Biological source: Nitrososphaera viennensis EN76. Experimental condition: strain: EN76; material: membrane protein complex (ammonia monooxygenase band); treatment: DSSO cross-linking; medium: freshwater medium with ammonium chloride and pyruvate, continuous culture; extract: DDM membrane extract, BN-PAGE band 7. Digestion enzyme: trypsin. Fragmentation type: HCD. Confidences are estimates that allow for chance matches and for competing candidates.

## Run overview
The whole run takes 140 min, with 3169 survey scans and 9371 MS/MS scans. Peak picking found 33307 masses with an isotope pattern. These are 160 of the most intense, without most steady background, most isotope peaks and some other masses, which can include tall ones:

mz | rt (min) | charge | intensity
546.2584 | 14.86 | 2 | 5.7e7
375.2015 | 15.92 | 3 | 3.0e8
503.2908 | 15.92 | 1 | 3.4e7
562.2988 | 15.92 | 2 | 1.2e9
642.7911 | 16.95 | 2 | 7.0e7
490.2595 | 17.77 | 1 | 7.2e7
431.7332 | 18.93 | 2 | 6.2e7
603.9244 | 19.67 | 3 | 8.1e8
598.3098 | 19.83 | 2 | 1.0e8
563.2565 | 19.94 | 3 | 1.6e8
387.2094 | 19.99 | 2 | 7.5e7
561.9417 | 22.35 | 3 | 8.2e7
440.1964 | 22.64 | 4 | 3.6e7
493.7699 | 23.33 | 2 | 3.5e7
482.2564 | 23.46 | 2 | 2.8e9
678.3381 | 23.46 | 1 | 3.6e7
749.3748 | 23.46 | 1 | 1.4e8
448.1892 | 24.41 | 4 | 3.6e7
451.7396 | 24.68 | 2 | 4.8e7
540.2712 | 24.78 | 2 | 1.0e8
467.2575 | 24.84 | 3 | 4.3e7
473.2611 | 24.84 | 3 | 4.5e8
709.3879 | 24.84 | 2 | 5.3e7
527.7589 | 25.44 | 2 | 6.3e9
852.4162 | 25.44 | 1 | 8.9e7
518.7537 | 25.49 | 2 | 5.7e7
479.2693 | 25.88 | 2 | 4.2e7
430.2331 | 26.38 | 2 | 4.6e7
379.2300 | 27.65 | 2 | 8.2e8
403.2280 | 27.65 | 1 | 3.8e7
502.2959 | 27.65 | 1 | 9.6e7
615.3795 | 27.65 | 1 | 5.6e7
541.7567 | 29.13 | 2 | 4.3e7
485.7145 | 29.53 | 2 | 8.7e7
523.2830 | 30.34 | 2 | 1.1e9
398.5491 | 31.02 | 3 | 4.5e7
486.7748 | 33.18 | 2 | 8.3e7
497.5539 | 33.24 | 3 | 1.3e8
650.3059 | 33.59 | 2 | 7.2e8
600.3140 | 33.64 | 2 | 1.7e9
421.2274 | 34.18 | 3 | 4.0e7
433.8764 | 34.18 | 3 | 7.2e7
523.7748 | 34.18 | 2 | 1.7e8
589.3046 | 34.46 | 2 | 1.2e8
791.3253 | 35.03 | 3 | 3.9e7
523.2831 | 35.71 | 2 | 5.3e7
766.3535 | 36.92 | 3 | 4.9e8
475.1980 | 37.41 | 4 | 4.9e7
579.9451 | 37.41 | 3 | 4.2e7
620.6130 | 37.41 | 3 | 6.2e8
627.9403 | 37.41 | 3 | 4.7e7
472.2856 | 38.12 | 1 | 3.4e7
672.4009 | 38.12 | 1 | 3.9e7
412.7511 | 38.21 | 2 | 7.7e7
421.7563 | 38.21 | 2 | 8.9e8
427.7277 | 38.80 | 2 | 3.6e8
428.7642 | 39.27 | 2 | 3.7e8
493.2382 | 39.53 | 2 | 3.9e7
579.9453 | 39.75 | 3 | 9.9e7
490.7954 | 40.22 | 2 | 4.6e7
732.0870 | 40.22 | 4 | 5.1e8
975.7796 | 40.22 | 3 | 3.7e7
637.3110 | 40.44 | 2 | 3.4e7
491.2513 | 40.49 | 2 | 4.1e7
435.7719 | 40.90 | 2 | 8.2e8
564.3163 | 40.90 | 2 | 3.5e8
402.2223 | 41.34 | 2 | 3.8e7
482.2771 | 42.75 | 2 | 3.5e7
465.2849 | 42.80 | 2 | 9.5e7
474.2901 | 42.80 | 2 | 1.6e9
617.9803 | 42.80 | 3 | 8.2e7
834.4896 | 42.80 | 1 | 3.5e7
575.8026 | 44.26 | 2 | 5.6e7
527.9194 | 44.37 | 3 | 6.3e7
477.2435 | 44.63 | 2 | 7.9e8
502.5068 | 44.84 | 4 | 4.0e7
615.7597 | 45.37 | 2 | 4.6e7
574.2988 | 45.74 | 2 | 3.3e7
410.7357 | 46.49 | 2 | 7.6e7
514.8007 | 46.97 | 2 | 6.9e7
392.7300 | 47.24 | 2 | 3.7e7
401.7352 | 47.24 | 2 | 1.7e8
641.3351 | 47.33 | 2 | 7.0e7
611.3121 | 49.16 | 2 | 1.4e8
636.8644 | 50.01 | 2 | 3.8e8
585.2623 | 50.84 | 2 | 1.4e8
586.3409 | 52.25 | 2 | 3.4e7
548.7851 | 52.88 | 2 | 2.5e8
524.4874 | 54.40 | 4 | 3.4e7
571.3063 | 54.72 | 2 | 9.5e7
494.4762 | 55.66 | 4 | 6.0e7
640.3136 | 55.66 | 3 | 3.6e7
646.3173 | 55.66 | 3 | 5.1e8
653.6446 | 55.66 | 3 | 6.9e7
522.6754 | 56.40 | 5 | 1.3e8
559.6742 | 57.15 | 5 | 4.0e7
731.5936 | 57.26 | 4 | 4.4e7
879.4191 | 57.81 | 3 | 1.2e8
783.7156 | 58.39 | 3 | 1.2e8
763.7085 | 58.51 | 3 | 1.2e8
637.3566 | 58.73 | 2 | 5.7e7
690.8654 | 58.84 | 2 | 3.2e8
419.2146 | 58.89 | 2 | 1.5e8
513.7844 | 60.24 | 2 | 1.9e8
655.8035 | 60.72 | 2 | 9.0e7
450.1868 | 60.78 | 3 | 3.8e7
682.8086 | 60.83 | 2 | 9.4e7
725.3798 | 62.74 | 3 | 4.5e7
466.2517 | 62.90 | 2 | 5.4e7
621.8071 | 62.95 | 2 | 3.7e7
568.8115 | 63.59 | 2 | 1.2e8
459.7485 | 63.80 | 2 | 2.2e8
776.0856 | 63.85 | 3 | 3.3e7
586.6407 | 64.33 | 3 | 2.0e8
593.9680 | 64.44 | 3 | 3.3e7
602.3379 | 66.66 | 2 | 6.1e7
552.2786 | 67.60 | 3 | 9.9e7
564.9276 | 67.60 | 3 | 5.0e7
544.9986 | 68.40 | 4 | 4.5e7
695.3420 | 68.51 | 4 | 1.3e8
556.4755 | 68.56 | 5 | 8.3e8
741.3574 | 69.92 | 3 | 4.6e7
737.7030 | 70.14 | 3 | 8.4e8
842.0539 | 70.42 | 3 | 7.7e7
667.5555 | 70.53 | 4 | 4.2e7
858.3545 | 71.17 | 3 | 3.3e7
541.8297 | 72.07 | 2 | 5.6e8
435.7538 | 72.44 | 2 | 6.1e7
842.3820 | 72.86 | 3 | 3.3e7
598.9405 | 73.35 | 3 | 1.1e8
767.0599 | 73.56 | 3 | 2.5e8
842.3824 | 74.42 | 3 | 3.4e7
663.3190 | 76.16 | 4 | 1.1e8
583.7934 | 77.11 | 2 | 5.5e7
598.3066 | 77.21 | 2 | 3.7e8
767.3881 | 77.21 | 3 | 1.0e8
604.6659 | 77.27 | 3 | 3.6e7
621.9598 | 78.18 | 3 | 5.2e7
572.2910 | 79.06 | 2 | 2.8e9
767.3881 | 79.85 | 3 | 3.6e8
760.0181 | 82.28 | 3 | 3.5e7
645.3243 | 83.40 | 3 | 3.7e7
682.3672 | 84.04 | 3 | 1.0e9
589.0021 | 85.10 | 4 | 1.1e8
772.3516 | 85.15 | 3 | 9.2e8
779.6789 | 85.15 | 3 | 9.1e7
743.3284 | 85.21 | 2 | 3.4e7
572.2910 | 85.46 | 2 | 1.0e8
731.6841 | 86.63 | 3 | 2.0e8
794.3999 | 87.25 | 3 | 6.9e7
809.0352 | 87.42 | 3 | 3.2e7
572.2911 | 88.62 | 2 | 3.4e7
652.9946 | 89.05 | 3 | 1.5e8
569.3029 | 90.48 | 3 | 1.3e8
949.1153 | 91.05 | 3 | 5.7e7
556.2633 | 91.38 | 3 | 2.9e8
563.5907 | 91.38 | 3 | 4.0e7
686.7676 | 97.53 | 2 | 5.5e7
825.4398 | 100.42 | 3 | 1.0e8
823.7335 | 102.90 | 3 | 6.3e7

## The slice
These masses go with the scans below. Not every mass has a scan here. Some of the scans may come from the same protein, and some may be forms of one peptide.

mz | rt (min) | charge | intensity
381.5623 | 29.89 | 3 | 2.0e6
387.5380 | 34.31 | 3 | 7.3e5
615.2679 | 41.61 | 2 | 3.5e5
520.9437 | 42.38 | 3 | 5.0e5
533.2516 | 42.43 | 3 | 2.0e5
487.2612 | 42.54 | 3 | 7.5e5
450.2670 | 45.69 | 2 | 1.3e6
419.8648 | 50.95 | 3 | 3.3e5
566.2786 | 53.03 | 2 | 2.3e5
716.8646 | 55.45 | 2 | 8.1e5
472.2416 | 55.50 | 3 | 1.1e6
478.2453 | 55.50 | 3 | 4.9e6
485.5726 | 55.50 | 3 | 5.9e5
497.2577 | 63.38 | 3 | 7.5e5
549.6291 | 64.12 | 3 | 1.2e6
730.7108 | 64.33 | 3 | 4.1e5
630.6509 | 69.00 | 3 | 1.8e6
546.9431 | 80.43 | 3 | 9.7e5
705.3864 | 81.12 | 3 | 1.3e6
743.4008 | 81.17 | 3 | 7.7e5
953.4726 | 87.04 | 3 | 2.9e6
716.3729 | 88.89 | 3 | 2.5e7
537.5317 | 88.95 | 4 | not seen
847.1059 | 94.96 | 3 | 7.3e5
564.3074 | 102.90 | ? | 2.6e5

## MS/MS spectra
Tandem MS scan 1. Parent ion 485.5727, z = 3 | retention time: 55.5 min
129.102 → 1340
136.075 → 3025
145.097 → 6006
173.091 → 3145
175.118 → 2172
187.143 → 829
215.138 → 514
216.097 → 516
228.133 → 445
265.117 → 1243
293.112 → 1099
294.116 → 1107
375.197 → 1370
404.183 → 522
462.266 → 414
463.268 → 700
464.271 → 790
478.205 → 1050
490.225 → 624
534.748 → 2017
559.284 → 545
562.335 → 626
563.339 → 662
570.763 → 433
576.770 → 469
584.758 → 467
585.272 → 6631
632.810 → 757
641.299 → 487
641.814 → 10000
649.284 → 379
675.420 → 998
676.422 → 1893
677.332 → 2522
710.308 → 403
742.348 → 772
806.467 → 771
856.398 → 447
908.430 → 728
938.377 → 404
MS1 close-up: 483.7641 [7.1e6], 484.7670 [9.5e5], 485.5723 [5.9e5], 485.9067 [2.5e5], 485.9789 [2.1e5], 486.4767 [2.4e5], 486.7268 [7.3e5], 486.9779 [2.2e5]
Ion assignments:
- 641.814: y(12)++
- 585.272: y(11)++
- 145.097: a(2)
- 173.091: b(2)
- 677.332: y(13)++
- 175.118: y(1)
- 534.748: y(10)++
- 375.197: y(3)
- 478.205: y(9)++
- 187.143: int LT-CO
- 632.810: y(12)-H2O++
- 490.225: y(4)
- 216.097: int GSA
- 215.138: int LT
- 938.377: y(9)-NH3
Putative IDs:
1. TALTIVGSAEDAER with a sodium ion in place of a proton (+21.982 Da) (unlocalised)	strong, 90%

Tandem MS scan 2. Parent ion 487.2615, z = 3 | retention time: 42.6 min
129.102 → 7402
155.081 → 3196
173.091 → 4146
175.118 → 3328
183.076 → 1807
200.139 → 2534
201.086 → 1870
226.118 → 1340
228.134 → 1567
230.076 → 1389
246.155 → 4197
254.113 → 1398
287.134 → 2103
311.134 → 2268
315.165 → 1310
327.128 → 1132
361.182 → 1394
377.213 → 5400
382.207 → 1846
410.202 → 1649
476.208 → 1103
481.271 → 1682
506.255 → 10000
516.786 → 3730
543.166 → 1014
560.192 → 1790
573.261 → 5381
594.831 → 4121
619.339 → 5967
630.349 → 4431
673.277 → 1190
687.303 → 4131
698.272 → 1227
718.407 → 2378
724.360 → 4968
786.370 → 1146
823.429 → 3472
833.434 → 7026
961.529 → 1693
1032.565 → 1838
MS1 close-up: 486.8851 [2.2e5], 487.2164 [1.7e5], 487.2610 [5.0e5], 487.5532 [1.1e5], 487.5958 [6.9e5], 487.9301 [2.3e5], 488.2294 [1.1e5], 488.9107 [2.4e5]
Ion assignments:
- 506.255: y(4)
- 833.434: y(7)
- 619.339: y(5)
- 377.213: y(3)
- 724.360: b(8)-H2O
- 630.349: y(12)++
- 173.091: a(2)
- 594.831: y(11)++
- 516.786: y(9)++
- 823.429: b(9)-H2O
- 175.118: y(1)
- 200.139: int AK
- 718.407: y(6)
- 311.134: b(4)-H2O
- 201.086: b(2)
- 1032.565: y(9)
- 183.076: b(2)-H2O
- 961.529: y(8)
- 481.271: y(8)++
- 410.202: b(5)-H2O
- 228.134: int AGV
- 254.113: b(3)-H2O
- 315.165: int AKD
Putative IDs:
1. EAAGVAKDVLETTR	very strong, 99%
Likely co-fragmented peptide: DNSDQIVNPDDAR/3 at m/z 486.88, with b(2) 230.076, y(2) 246.155, y(3) 361.182, y(4) 476.208, b(5) 560.192, y(5) 573.261, b(6) 673.277, y(6) 687.303, y(7) 786.370

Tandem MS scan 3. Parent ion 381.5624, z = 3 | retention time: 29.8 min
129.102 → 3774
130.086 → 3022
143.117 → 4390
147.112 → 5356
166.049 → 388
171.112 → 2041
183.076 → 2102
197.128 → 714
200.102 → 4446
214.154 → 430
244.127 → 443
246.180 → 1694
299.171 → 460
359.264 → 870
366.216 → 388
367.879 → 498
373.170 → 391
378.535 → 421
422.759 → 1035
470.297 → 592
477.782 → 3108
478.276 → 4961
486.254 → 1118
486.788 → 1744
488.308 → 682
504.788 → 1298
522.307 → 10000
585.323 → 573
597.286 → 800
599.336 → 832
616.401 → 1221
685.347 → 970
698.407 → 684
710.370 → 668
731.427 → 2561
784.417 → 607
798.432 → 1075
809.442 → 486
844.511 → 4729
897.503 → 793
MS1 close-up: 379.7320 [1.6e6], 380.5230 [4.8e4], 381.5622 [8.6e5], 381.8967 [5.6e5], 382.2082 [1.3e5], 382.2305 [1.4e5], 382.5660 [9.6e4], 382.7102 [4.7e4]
Ion assignments:
- 522.307: y(9)++
- 147.112: y(1)
- 478.276: y(8)-NH3++
- 844.511: y(7)
- 200.102: int AQ
- 143.117: a(2)
- 129.102: y(1)-H2O
- 477.782: y(8)-H2O++
- 130.086: y(1)-NH3
- 731.427: y(6)
- 171.112: b(2)
- 486.788: y(8)++
- 246.180: y(2)
- 616.401: y(5)
- 486.254: int LDKE
- 422.759: y(7)++
- 359.264: y(3)
- 897.503: b(8)
- 488.308: y(4)
- 784.417: b(7)
- 470.297: y(4)-H2O
- 299.171: b(3)
- 244.127: int DK
- 373.170: int DKE
- 366.216: y(6)++
Putative IDs:
1. VAQLDKEIVK	very strong, 99%

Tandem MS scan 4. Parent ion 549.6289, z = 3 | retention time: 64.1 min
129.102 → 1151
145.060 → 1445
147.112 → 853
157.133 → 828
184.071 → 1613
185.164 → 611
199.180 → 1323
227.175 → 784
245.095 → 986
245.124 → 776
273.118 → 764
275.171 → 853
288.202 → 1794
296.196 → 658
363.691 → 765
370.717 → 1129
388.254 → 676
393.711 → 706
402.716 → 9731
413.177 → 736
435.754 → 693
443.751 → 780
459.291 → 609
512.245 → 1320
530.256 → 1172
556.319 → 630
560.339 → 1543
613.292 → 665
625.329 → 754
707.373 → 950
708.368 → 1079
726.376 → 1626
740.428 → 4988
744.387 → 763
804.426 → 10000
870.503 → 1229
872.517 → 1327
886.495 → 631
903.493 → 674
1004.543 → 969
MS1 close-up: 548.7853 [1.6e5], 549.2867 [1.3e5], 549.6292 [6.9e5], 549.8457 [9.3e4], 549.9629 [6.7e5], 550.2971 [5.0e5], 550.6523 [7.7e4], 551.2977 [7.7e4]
Ion assignments:
- 804.426: y(8)
- 402.716: y(8)++
- 740.428: y(8)-CH4SO
- 726.376: b(9)-H2O
- 184.071: b(3)-H2O
- 560.339: y(6)
- 145.060: b(2)
- 512.245: b(7)-H2O
- 530.256: b(7)
- 129.102: y(1)-H2O
- 370.717: y(8)-CH4SO++
- 245.095: int PM(+15.99)
- 1004.543: y(10)
- 707.373: y(7)
- 147.112: y(1)
- 275.171: y(3)
- 245.124: a(4)
- 273.118: b(4)
- 744.387: b(9)
- 625.329: b(8)-H2O
- 413.177: b(6)-H2O
- 393.711: y(8)-H2O++
- 388.254: y(4)
- 903.493: y(9)
- 459.291: y(5)
Putative IDs:
1. GSGASAVLTVPM(+15.99)TALGAK	very strong, 98%

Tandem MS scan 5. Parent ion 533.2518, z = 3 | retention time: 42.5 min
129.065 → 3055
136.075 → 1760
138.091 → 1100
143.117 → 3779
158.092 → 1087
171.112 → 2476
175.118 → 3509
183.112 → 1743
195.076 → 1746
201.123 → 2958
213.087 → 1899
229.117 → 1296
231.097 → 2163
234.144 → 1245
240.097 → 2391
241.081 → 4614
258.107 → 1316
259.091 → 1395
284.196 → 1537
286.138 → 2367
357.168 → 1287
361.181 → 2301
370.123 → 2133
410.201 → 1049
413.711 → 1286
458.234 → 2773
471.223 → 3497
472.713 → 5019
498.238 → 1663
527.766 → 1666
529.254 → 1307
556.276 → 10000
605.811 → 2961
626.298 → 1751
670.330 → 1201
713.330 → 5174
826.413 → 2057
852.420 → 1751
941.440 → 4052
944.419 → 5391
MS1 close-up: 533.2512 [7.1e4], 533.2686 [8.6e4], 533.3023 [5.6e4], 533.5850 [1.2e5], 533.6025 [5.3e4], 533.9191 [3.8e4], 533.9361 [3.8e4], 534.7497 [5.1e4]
Ion assignments:
- 556.276: y(10)++
- 713.330: y(6)
- 241.081: b(2)-H2O
- 941.440: y(8)
- 143.117: int GL-CO
- 175.118: y(1)
- 471.223: y(8)++
- 605.811: y(11)++
- 201.123: int LS
- 171.112: int GL
- 286.138: int EVG
- 361.181: y(3)
- 231.097: a(2)
- 370.123: b(3)-H2O
- 826.413: y(7)
- 626.298: y(5)
- 183.112: int LS-H2O
- 527.766: y(9)++
- 498.238: y(4)
- 259.091: b(2)
- 229.117: int EV
- 357.168: y(6)++
- 413.711: y(7)++
- 670.330: y(12)++
- 158.092: y(1)-NH3
Putative IDs:
1. EEEVGLDLSQHGER	very strong, 99%

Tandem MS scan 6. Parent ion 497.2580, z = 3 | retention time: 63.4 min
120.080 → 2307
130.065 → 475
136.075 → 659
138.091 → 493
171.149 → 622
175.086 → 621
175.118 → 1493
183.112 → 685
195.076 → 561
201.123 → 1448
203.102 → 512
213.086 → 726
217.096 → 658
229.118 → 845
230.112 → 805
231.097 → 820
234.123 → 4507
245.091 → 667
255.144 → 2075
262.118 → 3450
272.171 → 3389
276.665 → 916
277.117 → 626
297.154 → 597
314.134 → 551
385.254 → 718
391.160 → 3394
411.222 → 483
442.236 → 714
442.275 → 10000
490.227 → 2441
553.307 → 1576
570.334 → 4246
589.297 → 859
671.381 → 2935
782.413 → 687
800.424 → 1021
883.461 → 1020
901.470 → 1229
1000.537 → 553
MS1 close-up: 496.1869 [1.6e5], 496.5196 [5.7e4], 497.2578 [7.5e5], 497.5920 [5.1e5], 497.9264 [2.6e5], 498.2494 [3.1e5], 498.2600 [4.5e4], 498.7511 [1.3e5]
Ion assignments:
- 442.275: y(4)
- 234.123: a(2)
- 570.334: y(5)
- 262.118: b(2)
- 391.160: b(3)
- 272.171: y(2)
- 671.381: y(6)
- 490.227: b(4)
- 120.080: F immonium
- 255.144: y(2)-NH3
- 553.307: y(5)-NH3
- 175.118: y(1)
- 201.123: int VT
- 901.470: y(8)
- 800.424: y(7)
- 883.461: y(8)-H2O
- 589.297: b(5)
- 229.118: int EV
- 231.097: int TE
- 230.112: int TQ
- 213.086: int TE-H2O
- 385.254: y(3)
- 442.236: y(8)-H2O++
- 782.413: y(7)-H2O
- 183.112: int VT-H2O
- 245.091: b(2)-NH3
- 277.117: int FE
- 1000.537: y(9)
- 203.102: int TE-CO
Putative IDs:
1. NFEVVTETQGLPR	very strong, 99%

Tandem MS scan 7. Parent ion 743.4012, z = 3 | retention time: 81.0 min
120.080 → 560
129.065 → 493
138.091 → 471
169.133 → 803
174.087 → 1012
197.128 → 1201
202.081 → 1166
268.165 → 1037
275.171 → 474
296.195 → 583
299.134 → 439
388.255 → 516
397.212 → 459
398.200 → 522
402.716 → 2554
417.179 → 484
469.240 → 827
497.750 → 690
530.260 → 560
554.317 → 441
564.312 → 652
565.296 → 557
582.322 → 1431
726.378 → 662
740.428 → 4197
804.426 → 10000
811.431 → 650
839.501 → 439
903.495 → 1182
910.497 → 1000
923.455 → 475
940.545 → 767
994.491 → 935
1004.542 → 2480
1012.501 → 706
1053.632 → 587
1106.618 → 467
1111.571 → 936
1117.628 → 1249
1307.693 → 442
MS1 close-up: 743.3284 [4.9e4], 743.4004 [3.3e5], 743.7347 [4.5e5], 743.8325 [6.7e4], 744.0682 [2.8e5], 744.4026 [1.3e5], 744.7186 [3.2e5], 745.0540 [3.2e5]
Against scan 4, the neutral mass is about 581.32 Da heavier. The peaks in common include that scan's y(3), y(4), y(8), y(8)++, y(9) and y(10). Shifted by that mass: that scan's b(2) to 726.378 (b(8) here), b(7) to 1111.571 (b(13) here).
Ion assignments:
- 804.426: y(8)
- 740.428: y(8)-CH4SO
- 402.716: y(8)++
- 1004.542: y(10)
- 582.322: b(6)
- 1117.628: y(11)
- 197.128: int PV
- 903.495: y(9)
- 202.081: b(2)
- 268.165: int PVA
- 174.087: a(2)
- 1111.571: b(13)
- 994.491: b(12)-H2O
- 469.240: b(5)
- 169.133: int PV-CO
- 940.545: y(10)-CH4SO
- 1012.501: b(12)
- 726.378: b(8)
- 564.312: b(6)-H2O
- 1053.632: y(11)-CH4SO
- 530.260: int PM(+15.99)TAL
- 565.296: b(6)-NH3
- 398.200: b(4)
- 388.255: y(4)
- 129.065: int GA
- 417.179: int PM(+15.99)TA
- 923.455: b(11)-H2O
- 275.171: y(3)
- 138.091: y(3)++
- 1307.693: b(15)-H2O
- 839.501: y(9)-CH4SO
- 299.134: b(3)
Putative IDs:
1. NSPVALGSGASAVLTVPM(+15.99)TALGAK	strong, 95%

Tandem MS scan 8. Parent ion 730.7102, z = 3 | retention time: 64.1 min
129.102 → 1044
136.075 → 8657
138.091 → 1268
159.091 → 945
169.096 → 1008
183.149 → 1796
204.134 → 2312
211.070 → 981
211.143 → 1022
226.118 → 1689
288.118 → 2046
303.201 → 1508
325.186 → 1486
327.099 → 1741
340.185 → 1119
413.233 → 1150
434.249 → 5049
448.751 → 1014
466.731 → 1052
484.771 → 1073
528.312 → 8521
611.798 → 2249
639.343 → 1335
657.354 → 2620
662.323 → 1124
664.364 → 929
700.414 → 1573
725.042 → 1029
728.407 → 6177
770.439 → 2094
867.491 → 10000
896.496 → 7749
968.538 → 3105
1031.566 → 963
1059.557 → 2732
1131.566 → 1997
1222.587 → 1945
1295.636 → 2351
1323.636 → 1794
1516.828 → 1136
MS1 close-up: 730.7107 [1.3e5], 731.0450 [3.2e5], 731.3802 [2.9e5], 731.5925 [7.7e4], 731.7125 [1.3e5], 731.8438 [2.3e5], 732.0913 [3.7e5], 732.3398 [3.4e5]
Ion assignments:
- 867.491: y(8)
- 136.075: Y immonium
- 528.312: y(5)
- 896.496: b(8)
- 728.407: b(6)
- 434.249: y(8)++
- 968.538: y(9)
- 1059.557: b(9)
- 657.354: y(6)
- 1295.636: a(11)
- 204.134: y(2)
- 611.798: b(10)++
- 770.439: y(7)
- 1131.566: y(10)
- 1222.587: b(10)
- 183.149: int LP-CO
- 1323.636: b(11)
- 327.099: int YM(+31.99)
- 226.118: int PQ
- 700.414: a(6)
- 303.201: y(3)
- 325.186: int PQV
- 639.343: y(6)-H2O
- 413.233: b(7)++
- 662.323: b(11)++
- 340.185: int PIE
- 484.771: y(9)++
- 129.102: y(1)-H2O
- 725.042: p-NH3+++
- 211.143: int LP
- 448.751: b(8)++
- 169.096: int PA
- 1031.566: a(9)
- 664.364: int PIEPQV
Putative IDs:
1. YPRPTLPAYM(+31.99)TPIEPQVGK	strong, 90%

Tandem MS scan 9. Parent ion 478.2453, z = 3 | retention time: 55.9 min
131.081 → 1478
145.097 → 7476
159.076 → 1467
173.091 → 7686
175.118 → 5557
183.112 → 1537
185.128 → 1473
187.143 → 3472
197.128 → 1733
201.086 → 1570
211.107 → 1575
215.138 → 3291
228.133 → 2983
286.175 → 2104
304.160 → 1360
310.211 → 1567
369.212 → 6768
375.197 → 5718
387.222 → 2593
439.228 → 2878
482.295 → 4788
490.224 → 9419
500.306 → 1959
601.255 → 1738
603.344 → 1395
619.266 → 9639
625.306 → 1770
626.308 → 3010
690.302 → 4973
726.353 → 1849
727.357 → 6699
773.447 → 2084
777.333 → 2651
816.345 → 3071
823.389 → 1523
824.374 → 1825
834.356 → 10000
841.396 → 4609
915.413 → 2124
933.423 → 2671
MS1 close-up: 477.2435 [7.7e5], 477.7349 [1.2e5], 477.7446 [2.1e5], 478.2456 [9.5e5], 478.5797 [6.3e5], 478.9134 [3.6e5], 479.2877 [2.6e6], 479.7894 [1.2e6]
Relative to scan 1, this peptide measures about 21.98 Da lighter. Recurring here: that scan's b(2), y(1), y(3) and y(4).
Ion assignments:
- 834.356: y(8)
- 619.266: y(5)
- 490.224: y(4)
- 173.091: b(2)
- 145.097: a(2)
- 369.212: b(4)-H2O
- 375.197: y(3)
- 175.118: y(1)
- 690.302: y(6)
- 482.295: b(5)-H2O
- 187.143: int LT-CO
- 215.138: int LT
- 816.345: y(8)-H2O
- 933.423: y(9)
- 777.333: y(7)
- 387.222: b(4)
- 915.413: y(9)-H2O
- 286.175: b(3)
- 500.306: b(5)
- 601.255: y(5)-H2O
- 197.128: int LT-H2O
- 201.086: int AE
- 131.081: int SA-CO
- 185.128: int AL
- 159.076: int SA
- 304.160: y(2)
Putative IDs:
1. TALTIVGSAEDAER	very strong, 99%

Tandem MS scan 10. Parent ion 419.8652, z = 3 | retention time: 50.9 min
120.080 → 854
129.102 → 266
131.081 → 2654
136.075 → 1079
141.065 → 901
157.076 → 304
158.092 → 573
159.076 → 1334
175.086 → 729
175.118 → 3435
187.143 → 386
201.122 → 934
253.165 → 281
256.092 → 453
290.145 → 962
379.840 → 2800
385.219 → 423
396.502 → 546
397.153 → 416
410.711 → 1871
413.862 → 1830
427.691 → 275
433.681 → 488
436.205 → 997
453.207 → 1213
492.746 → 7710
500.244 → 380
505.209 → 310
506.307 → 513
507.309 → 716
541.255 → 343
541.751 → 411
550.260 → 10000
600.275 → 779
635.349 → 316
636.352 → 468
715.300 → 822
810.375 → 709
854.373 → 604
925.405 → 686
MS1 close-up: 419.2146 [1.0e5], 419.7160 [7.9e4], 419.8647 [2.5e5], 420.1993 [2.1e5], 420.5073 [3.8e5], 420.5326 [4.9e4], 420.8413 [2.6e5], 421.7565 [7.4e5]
Ion assignments:
- 550.260: y(8)++
- 492.746: y(7)++
- 175.118: y(1)
- 131.081: a(2)
- 413.862: p-H2O+++
- 159.076: b(2)
- 453.207: y(3)
- 136.075: Y immonium
- 436.205: y(6)++
- 290.145: y(2)
- 141.065: b(2)-H2O
- 120.080: F immonium
- 715.300: y(5)
- 600.275: y(4)
- 854.373: y(6)-NH3
- 158.092: y(1)-NH3
- 256.092: b(3)-H2O
- 385.219: int DLR
- 541.751: y(8)-NH3++
- 500.244: int DLRD
- 541.255: y(8)-H2O++
- 427.691: y(6)-NH3++
Putative IDs:
1. GTDLRDFYDR	very strong, 99%

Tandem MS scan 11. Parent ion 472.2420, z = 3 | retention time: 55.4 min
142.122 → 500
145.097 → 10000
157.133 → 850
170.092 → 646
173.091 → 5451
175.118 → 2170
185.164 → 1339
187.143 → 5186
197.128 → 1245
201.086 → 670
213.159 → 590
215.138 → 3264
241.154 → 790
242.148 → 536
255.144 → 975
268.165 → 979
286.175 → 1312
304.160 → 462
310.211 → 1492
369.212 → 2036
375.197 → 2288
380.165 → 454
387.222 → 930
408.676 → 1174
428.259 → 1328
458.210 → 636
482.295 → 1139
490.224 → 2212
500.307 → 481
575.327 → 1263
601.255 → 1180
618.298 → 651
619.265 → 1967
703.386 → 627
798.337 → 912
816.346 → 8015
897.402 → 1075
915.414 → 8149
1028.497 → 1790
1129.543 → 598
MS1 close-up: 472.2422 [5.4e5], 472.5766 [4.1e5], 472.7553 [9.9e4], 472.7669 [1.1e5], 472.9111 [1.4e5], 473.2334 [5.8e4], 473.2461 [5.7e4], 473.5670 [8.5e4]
Against scan 9, this peptide measures about 18.01 Da lighter. The peaks in common include that scan's b(3), b(4), b(5), y(1), y(2), y(3), y(4) and y(5). Moved by the same mass: that scan's y(8) to 816.346, y(9) to 915.414.
Ion assignments:
- 145.097: a(2)
- 915.414: y(9)
- 816.346: y(8)
- 173.091: b(2)
- 187.143: int LT-CO
- 215.138: int LT
- 375.197: y(3)
- 490.224: y(4)
- 175.118: y(1)
- 369.212: b(4)-H2O
- 619.265: y(5)
- 1028.497: y(10)
- 185.164: int IV-CO
- 286.175: b(3)
- 197.128: int LT-H2O
- 601.255: y(5)-H2O
- 408.676: y(8)++
- 482.295: b(5)-H2O
- 897.402: y(9)-H2O
- 268.165: b(3)-H2O
- 387.222: b(4)
- 798.337: y(8)-H2O
- 201.086: int AE
- 458.210: y(9)++
- 1129.543: y(11)
- 213.159: int IV
- 500.307: b(5)
- 304.160: y(2)
- 380.165: y(7)++
Putative IDs:
1. TALTIVGS(-18.01)AEDAER	strong, 85%
2. another sequence or form	very weak, 15%

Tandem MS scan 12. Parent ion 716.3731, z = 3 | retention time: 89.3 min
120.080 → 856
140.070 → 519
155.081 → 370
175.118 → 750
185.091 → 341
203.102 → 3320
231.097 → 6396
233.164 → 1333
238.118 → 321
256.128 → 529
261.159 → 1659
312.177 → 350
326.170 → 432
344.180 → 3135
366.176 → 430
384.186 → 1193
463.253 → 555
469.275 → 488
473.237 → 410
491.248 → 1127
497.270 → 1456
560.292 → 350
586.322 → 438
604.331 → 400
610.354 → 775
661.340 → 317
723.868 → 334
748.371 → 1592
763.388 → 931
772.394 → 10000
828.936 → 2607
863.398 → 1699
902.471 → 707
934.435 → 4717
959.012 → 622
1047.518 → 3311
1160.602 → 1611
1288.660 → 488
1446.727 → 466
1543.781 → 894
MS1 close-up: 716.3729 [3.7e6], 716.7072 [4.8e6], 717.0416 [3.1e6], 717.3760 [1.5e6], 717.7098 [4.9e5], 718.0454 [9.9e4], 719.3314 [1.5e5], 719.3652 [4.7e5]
Ion assignments:
- 772.394: y(14)++
- 231.097: b(2)
- 934.435: y(8)
- 203.102: a(2)
- 1047.518: y(9)
- 344.180: b(3)
- 828.936: y(15)++
- 863.398: y(7)
- 261.159: int LF
- 1160.602: y(10)
- 748.371: y(6)
- 497.270: int PGTQL
- 233.164: int LF-CO
- 384.186: int PGTQ
- 491.248: b(4)
- 763.388: y(14)-H2O++
- 1543.781: y(14)
- 120.080: F immonium
- 610.354: int PGTQLI
- 175.118: y(1)
- 902.471: y(16)++
- 959.012: y(17)++
- 463.253: a(4)
- 256.128: int PGT
- 1288.660: y(11)
- 1446.727: y(13)
- 586.322: b(5)-H2O
- 326.170: b(3)-H2O
- 366.176: y(6)-NH3++
- 473.237: b(4)-H2O
- 604.331: b(5)
- 155.081: int PG
- 312.177: y(2)
- 560.292: y(4)
- 723.868: y(13)++
- 238.118: int PGT-H2O
- 661.340: y(5)
Putative IDs:
1. TELFLPGTQLIADSTTFHR	very strong, 99%

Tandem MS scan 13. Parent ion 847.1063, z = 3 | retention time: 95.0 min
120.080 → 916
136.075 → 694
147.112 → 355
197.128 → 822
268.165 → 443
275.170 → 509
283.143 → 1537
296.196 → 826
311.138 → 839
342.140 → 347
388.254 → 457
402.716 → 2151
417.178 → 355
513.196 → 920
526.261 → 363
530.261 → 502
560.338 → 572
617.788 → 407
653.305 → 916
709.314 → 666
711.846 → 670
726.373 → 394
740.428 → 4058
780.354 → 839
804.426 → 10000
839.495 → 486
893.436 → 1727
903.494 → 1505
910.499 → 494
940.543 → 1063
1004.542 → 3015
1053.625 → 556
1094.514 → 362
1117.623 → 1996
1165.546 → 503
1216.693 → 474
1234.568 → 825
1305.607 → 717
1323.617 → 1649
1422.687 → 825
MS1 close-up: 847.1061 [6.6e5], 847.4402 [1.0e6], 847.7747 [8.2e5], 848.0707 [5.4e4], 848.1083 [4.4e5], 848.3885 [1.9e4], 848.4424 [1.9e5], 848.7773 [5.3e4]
Compared with scan 7, the neutral mass is about 311.12 Da heavier. Shared peaks include that scan's y(3), y(4), y(8), y(8)++, y(9), y(10) and y(11). Shifted by that mass: that scan's b(2) to 513.196 (b(4) here), b(4) to 709.314 (b(6) here), b(5) to 780.354 (b(7) here), b(6) to 893.436 (b(8) here), b(12) to 1323.617 (b(14) here).
Ion assignments:
- 804.426: y(8)
- 740.428: y(8)-CH4SO
- 1004.542: y(10)
- 402.716: y(8)++
- 1117.623: y(11)
- 893.436: b(8)
- 1323.617: b(14)
- 283.143: a(2)
- 903.494: y(9)
- 940.543: y(10)-CH4SO
- 513.196: b(4)
- 120.080: F immonium
- 780.354: b(7)
- 311.138: b(2)
- 1422.687: b(15)
- 1234.568: b(13)-H2O
- 197.128: int PV
- 1305.607: b(14)-H2O
- 136.075: Y immonium
- 709.314: b(6)
- 560.338: y(6)
- 1053.625: y(11)-CH4SO
- 275.170: y(3)
- 1165.546: b(12)
- 530.261: int PM(+15.99)TAL
- 839.495: y(9)-CH4SO
- 1216.693: y(12)
- 388.254: y(4)
- 268.165: int PVA
- 1094.514: b(11)
- 147.112: y(1)
- 417.178: int PM(+15.99)TA
Putative IDs:
1. FYN(+0.98)SPVALGSGASAVLTVPM(+15.99)TALGAK	strong, 95%

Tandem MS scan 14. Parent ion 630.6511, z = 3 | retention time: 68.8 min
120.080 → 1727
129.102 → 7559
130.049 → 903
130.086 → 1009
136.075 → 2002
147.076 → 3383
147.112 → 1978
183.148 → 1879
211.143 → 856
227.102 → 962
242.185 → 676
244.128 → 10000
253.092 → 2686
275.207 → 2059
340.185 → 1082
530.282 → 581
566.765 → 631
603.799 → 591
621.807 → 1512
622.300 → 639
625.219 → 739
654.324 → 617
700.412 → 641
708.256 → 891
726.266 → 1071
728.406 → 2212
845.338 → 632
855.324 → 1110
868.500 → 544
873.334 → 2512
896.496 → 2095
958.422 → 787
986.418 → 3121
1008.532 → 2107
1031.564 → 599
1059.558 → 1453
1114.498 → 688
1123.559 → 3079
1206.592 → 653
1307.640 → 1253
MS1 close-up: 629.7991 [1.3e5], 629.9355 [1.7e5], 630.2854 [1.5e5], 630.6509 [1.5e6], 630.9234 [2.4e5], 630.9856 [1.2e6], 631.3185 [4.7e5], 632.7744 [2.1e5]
Compared with scan 8, this peptide measures about 300.18 Da lighter. Shared peaks include that scan's b(6), b(8) and b(9).
Ion assignments:
- 244.128: y(2)
- 147.076: y(1)
- 728.406: b(6)
- 896.496: b(8)
- 136.075: Y immonium
- 1059.558: b(9)
- 1307.640: b(11)
- 340.185: int PIE
- 227.102: y(2)-NH3
- 130.049: y(1)-NH3
- 1206.592: b(10)
- 700.412: a(6)
- 654.324: b(11)++
- 1031.564: a(9)
- 603.799: b(10)++
- 530.282: b(9)++
- 868.500: a(8)
Putative IDs:
1. YPRPTLPAYM(+15.99)TPIEPQ	strong, 90%

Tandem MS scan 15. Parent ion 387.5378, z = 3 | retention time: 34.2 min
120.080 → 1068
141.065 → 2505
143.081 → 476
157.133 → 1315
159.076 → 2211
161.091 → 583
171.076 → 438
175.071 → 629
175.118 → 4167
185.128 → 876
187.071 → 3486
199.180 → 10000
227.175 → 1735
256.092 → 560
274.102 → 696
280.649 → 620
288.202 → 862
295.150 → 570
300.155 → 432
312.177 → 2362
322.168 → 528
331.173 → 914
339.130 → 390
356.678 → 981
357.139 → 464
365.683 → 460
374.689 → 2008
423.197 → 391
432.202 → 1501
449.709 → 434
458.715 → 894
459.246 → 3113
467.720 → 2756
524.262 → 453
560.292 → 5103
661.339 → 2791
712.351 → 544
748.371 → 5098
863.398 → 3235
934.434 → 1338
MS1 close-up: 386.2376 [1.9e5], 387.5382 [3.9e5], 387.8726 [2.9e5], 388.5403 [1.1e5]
Against scan 12, the neutral mass is about 986.51 Da lighter. Recurring here: scan 12's y(1), y(2), y(4), y(5), y(6), y(7) and y(8).
Ion assignments:
- 199.180: a(2)
- 560.292: y(4)
- 748.371: y(6)
- 175.118: y(1)
- 187.071: int AD
- 863.398: y(7)
- 459.246: y(3)
- 661.339: y(5)
- 467.720: y(8)++
- 312.177: y(2)
- 159.076: int AD-CO
- 374.689: y(6)++
- 227.175: b(2)
- 432.202: y(7)++
- 934.434: y(8)
- 157.133: int IA-CO
- 120.080: F immonium
- 331.173: y(5)++
- 458.715: y(8)-H2O++
- 185.128: int IA
- 274.102: int ADS
- 280.649: y(4)++
- 295.150: y(2)-NH3
- 256.092: int ADS-H2O
- 322.168: y(5)-H2O++
- 365.683: y(6)-H2O++
- 524.262: y(9)++
- 300.155: int IAD
- 423.197: y(7)-H2O++
Putative IDs:
1. LIADSTTFHR	very strong, 99%

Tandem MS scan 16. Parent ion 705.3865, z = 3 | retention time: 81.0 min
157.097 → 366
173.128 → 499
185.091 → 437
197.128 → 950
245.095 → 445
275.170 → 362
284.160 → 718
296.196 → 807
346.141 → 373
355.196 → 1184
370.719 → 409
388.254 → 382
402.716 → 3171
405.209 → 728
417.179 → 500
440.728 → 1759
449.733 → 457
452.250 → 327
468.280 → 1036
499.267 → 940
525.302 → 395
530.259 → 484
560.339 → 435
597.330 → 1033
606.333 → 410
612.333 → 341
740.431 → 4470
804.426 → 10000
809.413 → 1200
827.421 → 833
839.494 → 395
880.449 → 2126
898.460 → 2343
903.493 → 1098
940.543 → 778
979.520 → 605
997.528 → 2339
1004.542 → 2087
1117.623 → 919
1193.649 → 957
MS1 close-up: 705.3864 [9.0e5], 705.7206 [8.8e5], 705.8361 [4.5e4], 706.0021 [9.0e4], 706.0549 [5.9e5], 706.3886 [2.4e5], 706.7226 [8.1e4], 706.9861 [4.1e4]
Compared with scan 7, the neutral mass is about 114.04 Da lighter. The peaks in common include that scan's y(3), y(4), y(8), y(8)++, y(9), y(10) and y(11). Shifted by that mass: scan 7's b(3) to 185.091 (b(2) here), b(4) to 284.160 (b(3) here), b(5) to 355.196 (b(4) here), b(6) to 468.280 (b(5) here), b(8) to 612.333 (b(7) here).
Ion assignments:
- 804.426: y(8)
- 740.431: y(8)-CH4SO
- 402.716: y(8)++
- 898.460: b(11)
- 997.528: b(12)
- 880.449: b(11)-H2O
- 1004.542: y(10)
- 809.413: b(10)-H2O
- 355.196: b(4)
- 903.493: y(9)
- 468.280: b(5)
- 1193.649: b(14)-H2O
- 197.128: int PV
- 1117.623: y(11)
- 827.421: b(10)
- 940.543: y(10)-CH4SO
- 284.160: b(3)
- 979.520: b(12)-H2O
- 417.179: int PM(+15.99)TA
- 530.259: int PM(+15.99)TAL
- 245.095: int PM(+15.99)
- 185.091: b(2)
- 560.339: y(6)
- 370.719: y(8)-CH4SO++
- 525.302: b(6)
- 839.494: y(9)-CH4SO
- 388.254: y(4)
- 346.141: int PM(+15.99)T
- 157.097: a(2)
- 275.170: y(3)
- 612.333: b(7)
- 452.250: y(9)++
Putative IDs:
1. SPVALGSGASAVLTVPM(+15.99)TALGAK	strong, 95%

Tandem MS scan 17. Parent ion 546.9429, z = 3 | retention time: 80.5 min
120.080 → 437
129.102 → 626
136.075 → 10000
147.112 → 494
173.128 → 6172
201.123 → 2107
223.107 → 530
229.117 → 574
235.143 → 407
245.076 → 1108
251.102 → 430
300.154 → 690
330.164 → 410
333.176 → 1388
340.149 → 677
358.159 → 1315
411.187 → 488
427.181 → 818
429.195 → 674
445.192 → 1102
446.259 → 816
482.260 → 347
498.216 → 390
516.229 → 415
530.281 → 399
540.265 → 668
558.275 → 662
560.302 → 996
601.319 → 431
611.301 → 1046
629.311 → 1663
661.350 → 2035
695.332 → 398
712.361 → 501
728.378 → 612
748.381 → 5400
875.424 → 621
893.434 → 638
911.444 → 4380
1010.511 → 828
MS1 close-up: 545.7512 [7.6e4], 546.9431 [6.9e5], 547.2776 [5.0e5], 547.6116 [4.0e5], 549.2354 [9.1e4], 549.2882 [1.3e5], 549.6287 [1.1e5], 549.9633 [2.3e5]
Ion assignments:
- 136.075: Y immonium
- 173.128: a(2)
- 748.381: y(7)
- 911.444: y(8)
- 201.123: b(2)
- 661.350: y(6)
- 629.311: b(6)
- 333.176: y(3)
- 358.159: int LED
- 245.076: int ED
- 445.192: b(4)
- 611.301: b(6)-H2O
- 560.302: y(5)
- 1010.511: y(9)
- 427.181: b(4)-H2O
- 446.259: y(4)
- 300.154: int DLA
- 340.149: int LED-H2O
- 429.195: int EDLA
- 540.265: b(5)-H2O
- 558.275: b(5)
- 893.434: y(8)-H2O
- 129.102: y(1)-H2O
- 728.378: b(7)
- 229.117: int DL
- 223.107: int YS-CO
- 147.112: y(1)
- 601.319: a(6)
- 251.102: int YS
- 330.164: b(3)
- 530.281: a(5)
Putative IDs:
1. SLEDLAVYSTNLGEK	very strong, 99%

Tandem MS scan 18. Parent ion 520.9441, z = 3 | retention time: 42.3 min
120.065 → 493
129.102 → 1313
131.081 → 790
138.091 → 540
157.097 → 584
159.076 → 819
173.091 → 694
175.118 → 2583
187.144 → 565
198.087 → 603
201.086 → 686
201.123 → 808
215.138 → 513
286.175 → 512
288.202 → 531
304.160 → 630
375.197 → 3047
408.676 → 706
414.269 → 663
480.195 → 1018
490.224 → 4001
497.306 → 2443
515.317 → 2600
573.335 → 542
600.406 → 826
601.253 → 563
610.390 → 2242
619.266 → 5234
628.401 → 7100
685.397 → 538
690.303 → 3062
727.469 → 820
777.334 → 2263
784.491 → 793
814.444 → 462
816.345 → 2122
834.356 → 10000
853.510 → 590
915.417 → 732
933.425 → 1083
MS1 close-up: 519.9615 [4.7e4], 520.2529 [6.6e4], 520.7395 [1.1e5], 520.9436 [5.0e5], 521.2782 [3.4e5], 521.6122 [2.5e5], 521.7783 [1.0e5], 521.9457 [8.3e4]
Compared with scan 9, the neutral mass is about 128.10 Da heavier. Recurring here: that scan's y(2), y(3), y(4), y(5), y(6), y(7), y(8) and y(9). Shifted by that mass: that scan's b(3) to 414.269 (b(4) here), b(4) to 515.317 (b(5) here), b(5) to 628.401 (b(6) here).
Ion assignments:
- 834.356: y(8)
- 628.401: b(6)
- 619.266: y(5)
- 490.224: y(4)
- 690.303: y(6)
- 375.197: y(3)
- 515.317: b(5)
- 175.118: y(1)
- 497.306: b(5)-H2O
- 777.334: y(7)
- 610.390: b(6)-H2O
- 816.345: y(8)-H2O
- 129.102: int VG-CO
- 933.425: y(9)
- 600.406: a(6)
- 727.469: b(7)
- 159.076: int SA
- 784.491: b(8)
- 131.081: int SA-CO
- 915.417: y(9)-H2O
- 408.676: y(8)-H2O++
- 173.091: int TA
- 201.086: int AE
- 414.269: b(4)
- 304.160: y(2)
- 853.510: b(9)-H2O
- 157.097: int VG
- 187.144: int LT-CO
- 601.253: y(5)-H2O
- 215.138: int LT
- 286.175: int TAL
Putative IDs:
1. KTALTIVGSAEDAER	very strong, 99%

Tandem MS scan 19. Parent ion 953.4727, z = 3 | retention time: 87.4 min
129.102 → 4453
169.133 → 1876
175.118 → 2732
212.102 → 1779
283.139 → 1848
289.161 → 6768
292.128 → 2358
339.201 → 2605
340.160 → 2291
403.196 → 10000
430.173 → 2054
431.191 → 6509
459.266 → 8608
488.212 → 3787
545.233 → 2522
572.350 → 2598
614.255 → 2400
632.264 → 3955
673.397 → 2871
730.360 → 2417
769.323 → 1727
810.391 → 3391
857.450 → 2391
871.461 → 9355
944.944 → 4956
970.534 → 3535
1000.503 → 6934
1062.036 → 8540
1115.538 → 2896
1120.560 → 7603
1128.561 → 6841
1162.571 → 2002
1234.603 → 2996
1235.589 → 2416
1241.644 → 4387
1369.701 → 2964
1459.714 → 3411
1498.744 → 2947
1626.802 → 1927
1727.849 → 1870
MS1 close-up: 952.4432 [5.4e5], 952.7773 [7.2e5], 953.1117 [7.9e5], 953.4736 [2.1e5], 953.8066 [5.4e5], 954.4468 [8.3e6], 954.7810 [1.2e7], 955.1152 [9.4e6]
Ion assignments:
- 1120.560: y(11)
- 944.944: y(18)++
- 129.102: y(1)-H2O
- 970.534: b(9)
- 1459.714: y(14)
- 810.391: y(8)
- 1234.603: y(12)
- 339.201: int PLQ
- 730.360: y(14)++
- 857.450: b(8)
- 292.128: b(3)
- 340.160: int PQN
- 430.173: int PANM(+15.99)
- 283.139: int PAN
Putative IDs:
1. SFGINPLQIPANM(+15.99)PQNPNVAFSEASAK	strong, 90%

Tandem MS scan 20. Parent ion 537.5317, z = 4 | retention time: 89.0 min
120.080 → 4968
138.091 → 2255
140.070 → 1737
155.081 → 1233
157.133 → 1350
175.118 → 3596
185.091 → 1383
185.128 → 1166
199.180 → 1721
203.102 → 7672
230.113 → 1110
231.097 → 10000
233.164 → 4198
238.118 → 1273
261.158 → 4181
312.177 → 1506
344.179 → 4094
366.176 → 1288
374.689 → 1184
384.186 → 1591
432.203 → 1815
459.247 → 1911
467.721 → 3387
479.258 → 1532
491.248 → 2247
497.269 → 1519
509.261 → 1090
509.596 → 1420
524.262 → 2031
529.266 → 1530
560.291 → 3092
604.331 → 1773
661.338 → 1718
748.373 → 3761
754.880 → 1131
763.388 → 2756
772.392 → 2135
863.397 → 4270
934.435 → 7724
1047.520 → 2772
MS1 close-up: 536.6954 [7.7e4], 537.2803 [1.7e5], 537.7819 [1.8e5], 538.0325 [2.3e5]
Same neutral mass as scan 12, in a different charge state and at about the same time. Recurring here: scan 12's y(2), y(4), y(5), y(6), y(7), y(8), y(9) and y(14)++.
Ion assignments:
- 231.097: b(2)
- 934.435: y(8)
- 203.102: a(2)
- 120.080: F immonium
- 863.397: y(7)
- 233.164: int LF-CO
- 261.158: int LF
- 344.179: b(3)
- 748.373: y(6)
- 175.118: y(1)
- 467.721: y(8)++
- 560.291: y(4)
- 1047.520: y(9)
- 763.388: y(14)-H2O++
- 491.248: b(4)
- 772.392: y(14)++
- 524.262: y(9)++
- 459.247: y(3)
- 432.203: y(7)++
- 604.331: b(5)
- 661.338: y(5)
- 384.186: int PGTQ
- 497.269: int PGTQL
- 312.177: y(2)
- 157.133: int IA-CO
- 366.176: y(6)-NH3++
- 155.081: int PG
- 374.689: y(6)++
- 185.128: int IA
- 230.113: int TQ
Putative IDs:
1. TELFLPGTQLIADSTTFHR	very strong, 99%

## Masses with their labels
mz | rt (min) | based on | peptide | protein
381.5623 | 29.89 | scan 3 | VAQLDKEIVK | atpI
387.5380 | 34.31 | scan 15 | LIADSTTFHR | coxA1
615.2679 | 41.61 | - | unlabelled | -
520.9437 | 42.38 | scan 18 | KTALTIVGSAEDAER | atpI
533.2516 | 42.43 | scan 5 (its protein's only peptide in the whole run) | EEEVGLDLSQHGER | amt2 (rests on one peptide)
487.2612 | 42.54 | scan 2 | EAAGVAKDVLETTR | atpI
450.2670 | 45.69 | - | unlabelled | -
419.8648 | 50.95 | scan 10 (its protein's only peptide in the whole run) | GTDLRDFYDR | sir (rests on one peptide)
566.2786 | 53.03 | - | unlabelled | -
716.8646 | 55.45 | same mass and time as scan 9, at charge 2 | TALTIVGSAEDAER | atpI
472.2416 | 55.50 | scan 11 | TALTIVGS(-18.01)AEDAER | atpI
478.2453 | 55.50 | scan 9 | TALTIVGSAEDAER | atpI
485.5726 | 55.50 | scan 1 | TALTIVGSAEDAER + a sodium ion in place of a proton (+21.982 Da) (site open) | atpI
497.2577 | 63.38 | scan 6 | NFEVVTETQGLPR | atpI
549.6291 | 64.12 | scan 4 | GSGASAVLTVPM(+15.99)TALGAK | amoA
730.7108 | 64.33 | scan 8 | YPRPTLPAYM(+31.99)TPIEPQVGK | amoA
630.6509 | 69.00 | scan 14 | YPRPTLPAYM(+15.99)TPIEPQ | amoA
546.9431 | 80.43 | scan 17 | SLEDLAVYSTNLGEK | atpI
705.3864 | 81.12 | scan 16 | SPVALGSGASAVLTVPM(+15.99)TALGAK | amoA
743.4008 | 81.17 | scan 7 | NSPVALGSGASAVLTVPM(+15.99)TALGAK | amoA
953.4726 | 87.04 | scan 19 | SFGINPLQIPANM(+15.99)PQNPNVAFSEASAK | atpI
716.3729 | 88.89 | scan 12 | TELFLPGTQLIADSTTFHR | coxA1
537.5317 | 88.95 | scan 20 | TELFLPGTQLIADSTTFHR | coxA1
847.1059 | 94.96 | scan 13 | FYN(+0.98)SPVALGSGASAVLTVPM(+15.99)TALGAK | amoA
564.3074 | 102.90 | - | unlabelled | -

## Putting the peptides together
- Scans 1, 2, 3, 6, 9, 11, 17, 18 and 19: 7 peptides of A-type ATP synthase subunit I (atpI, A0A060HN12). These scans cover residues 180-209, 216-242, 250-259, 273-286 and 350-362 of its 711 residues.
- Scans 4, 7, 8, 13, 14 and 16: 6 peptides of Ammonia-monooxygenase subunit A (amoA, F4N9Y5). These scans cover residues 156-200 of its 216 residues.
- Scans 12, 15 and 20: 2 peptides of Heme-copper oxidase subunit I (coxA1, A0A060HUC8). These scans cover residues 37-55 of its 497 residues.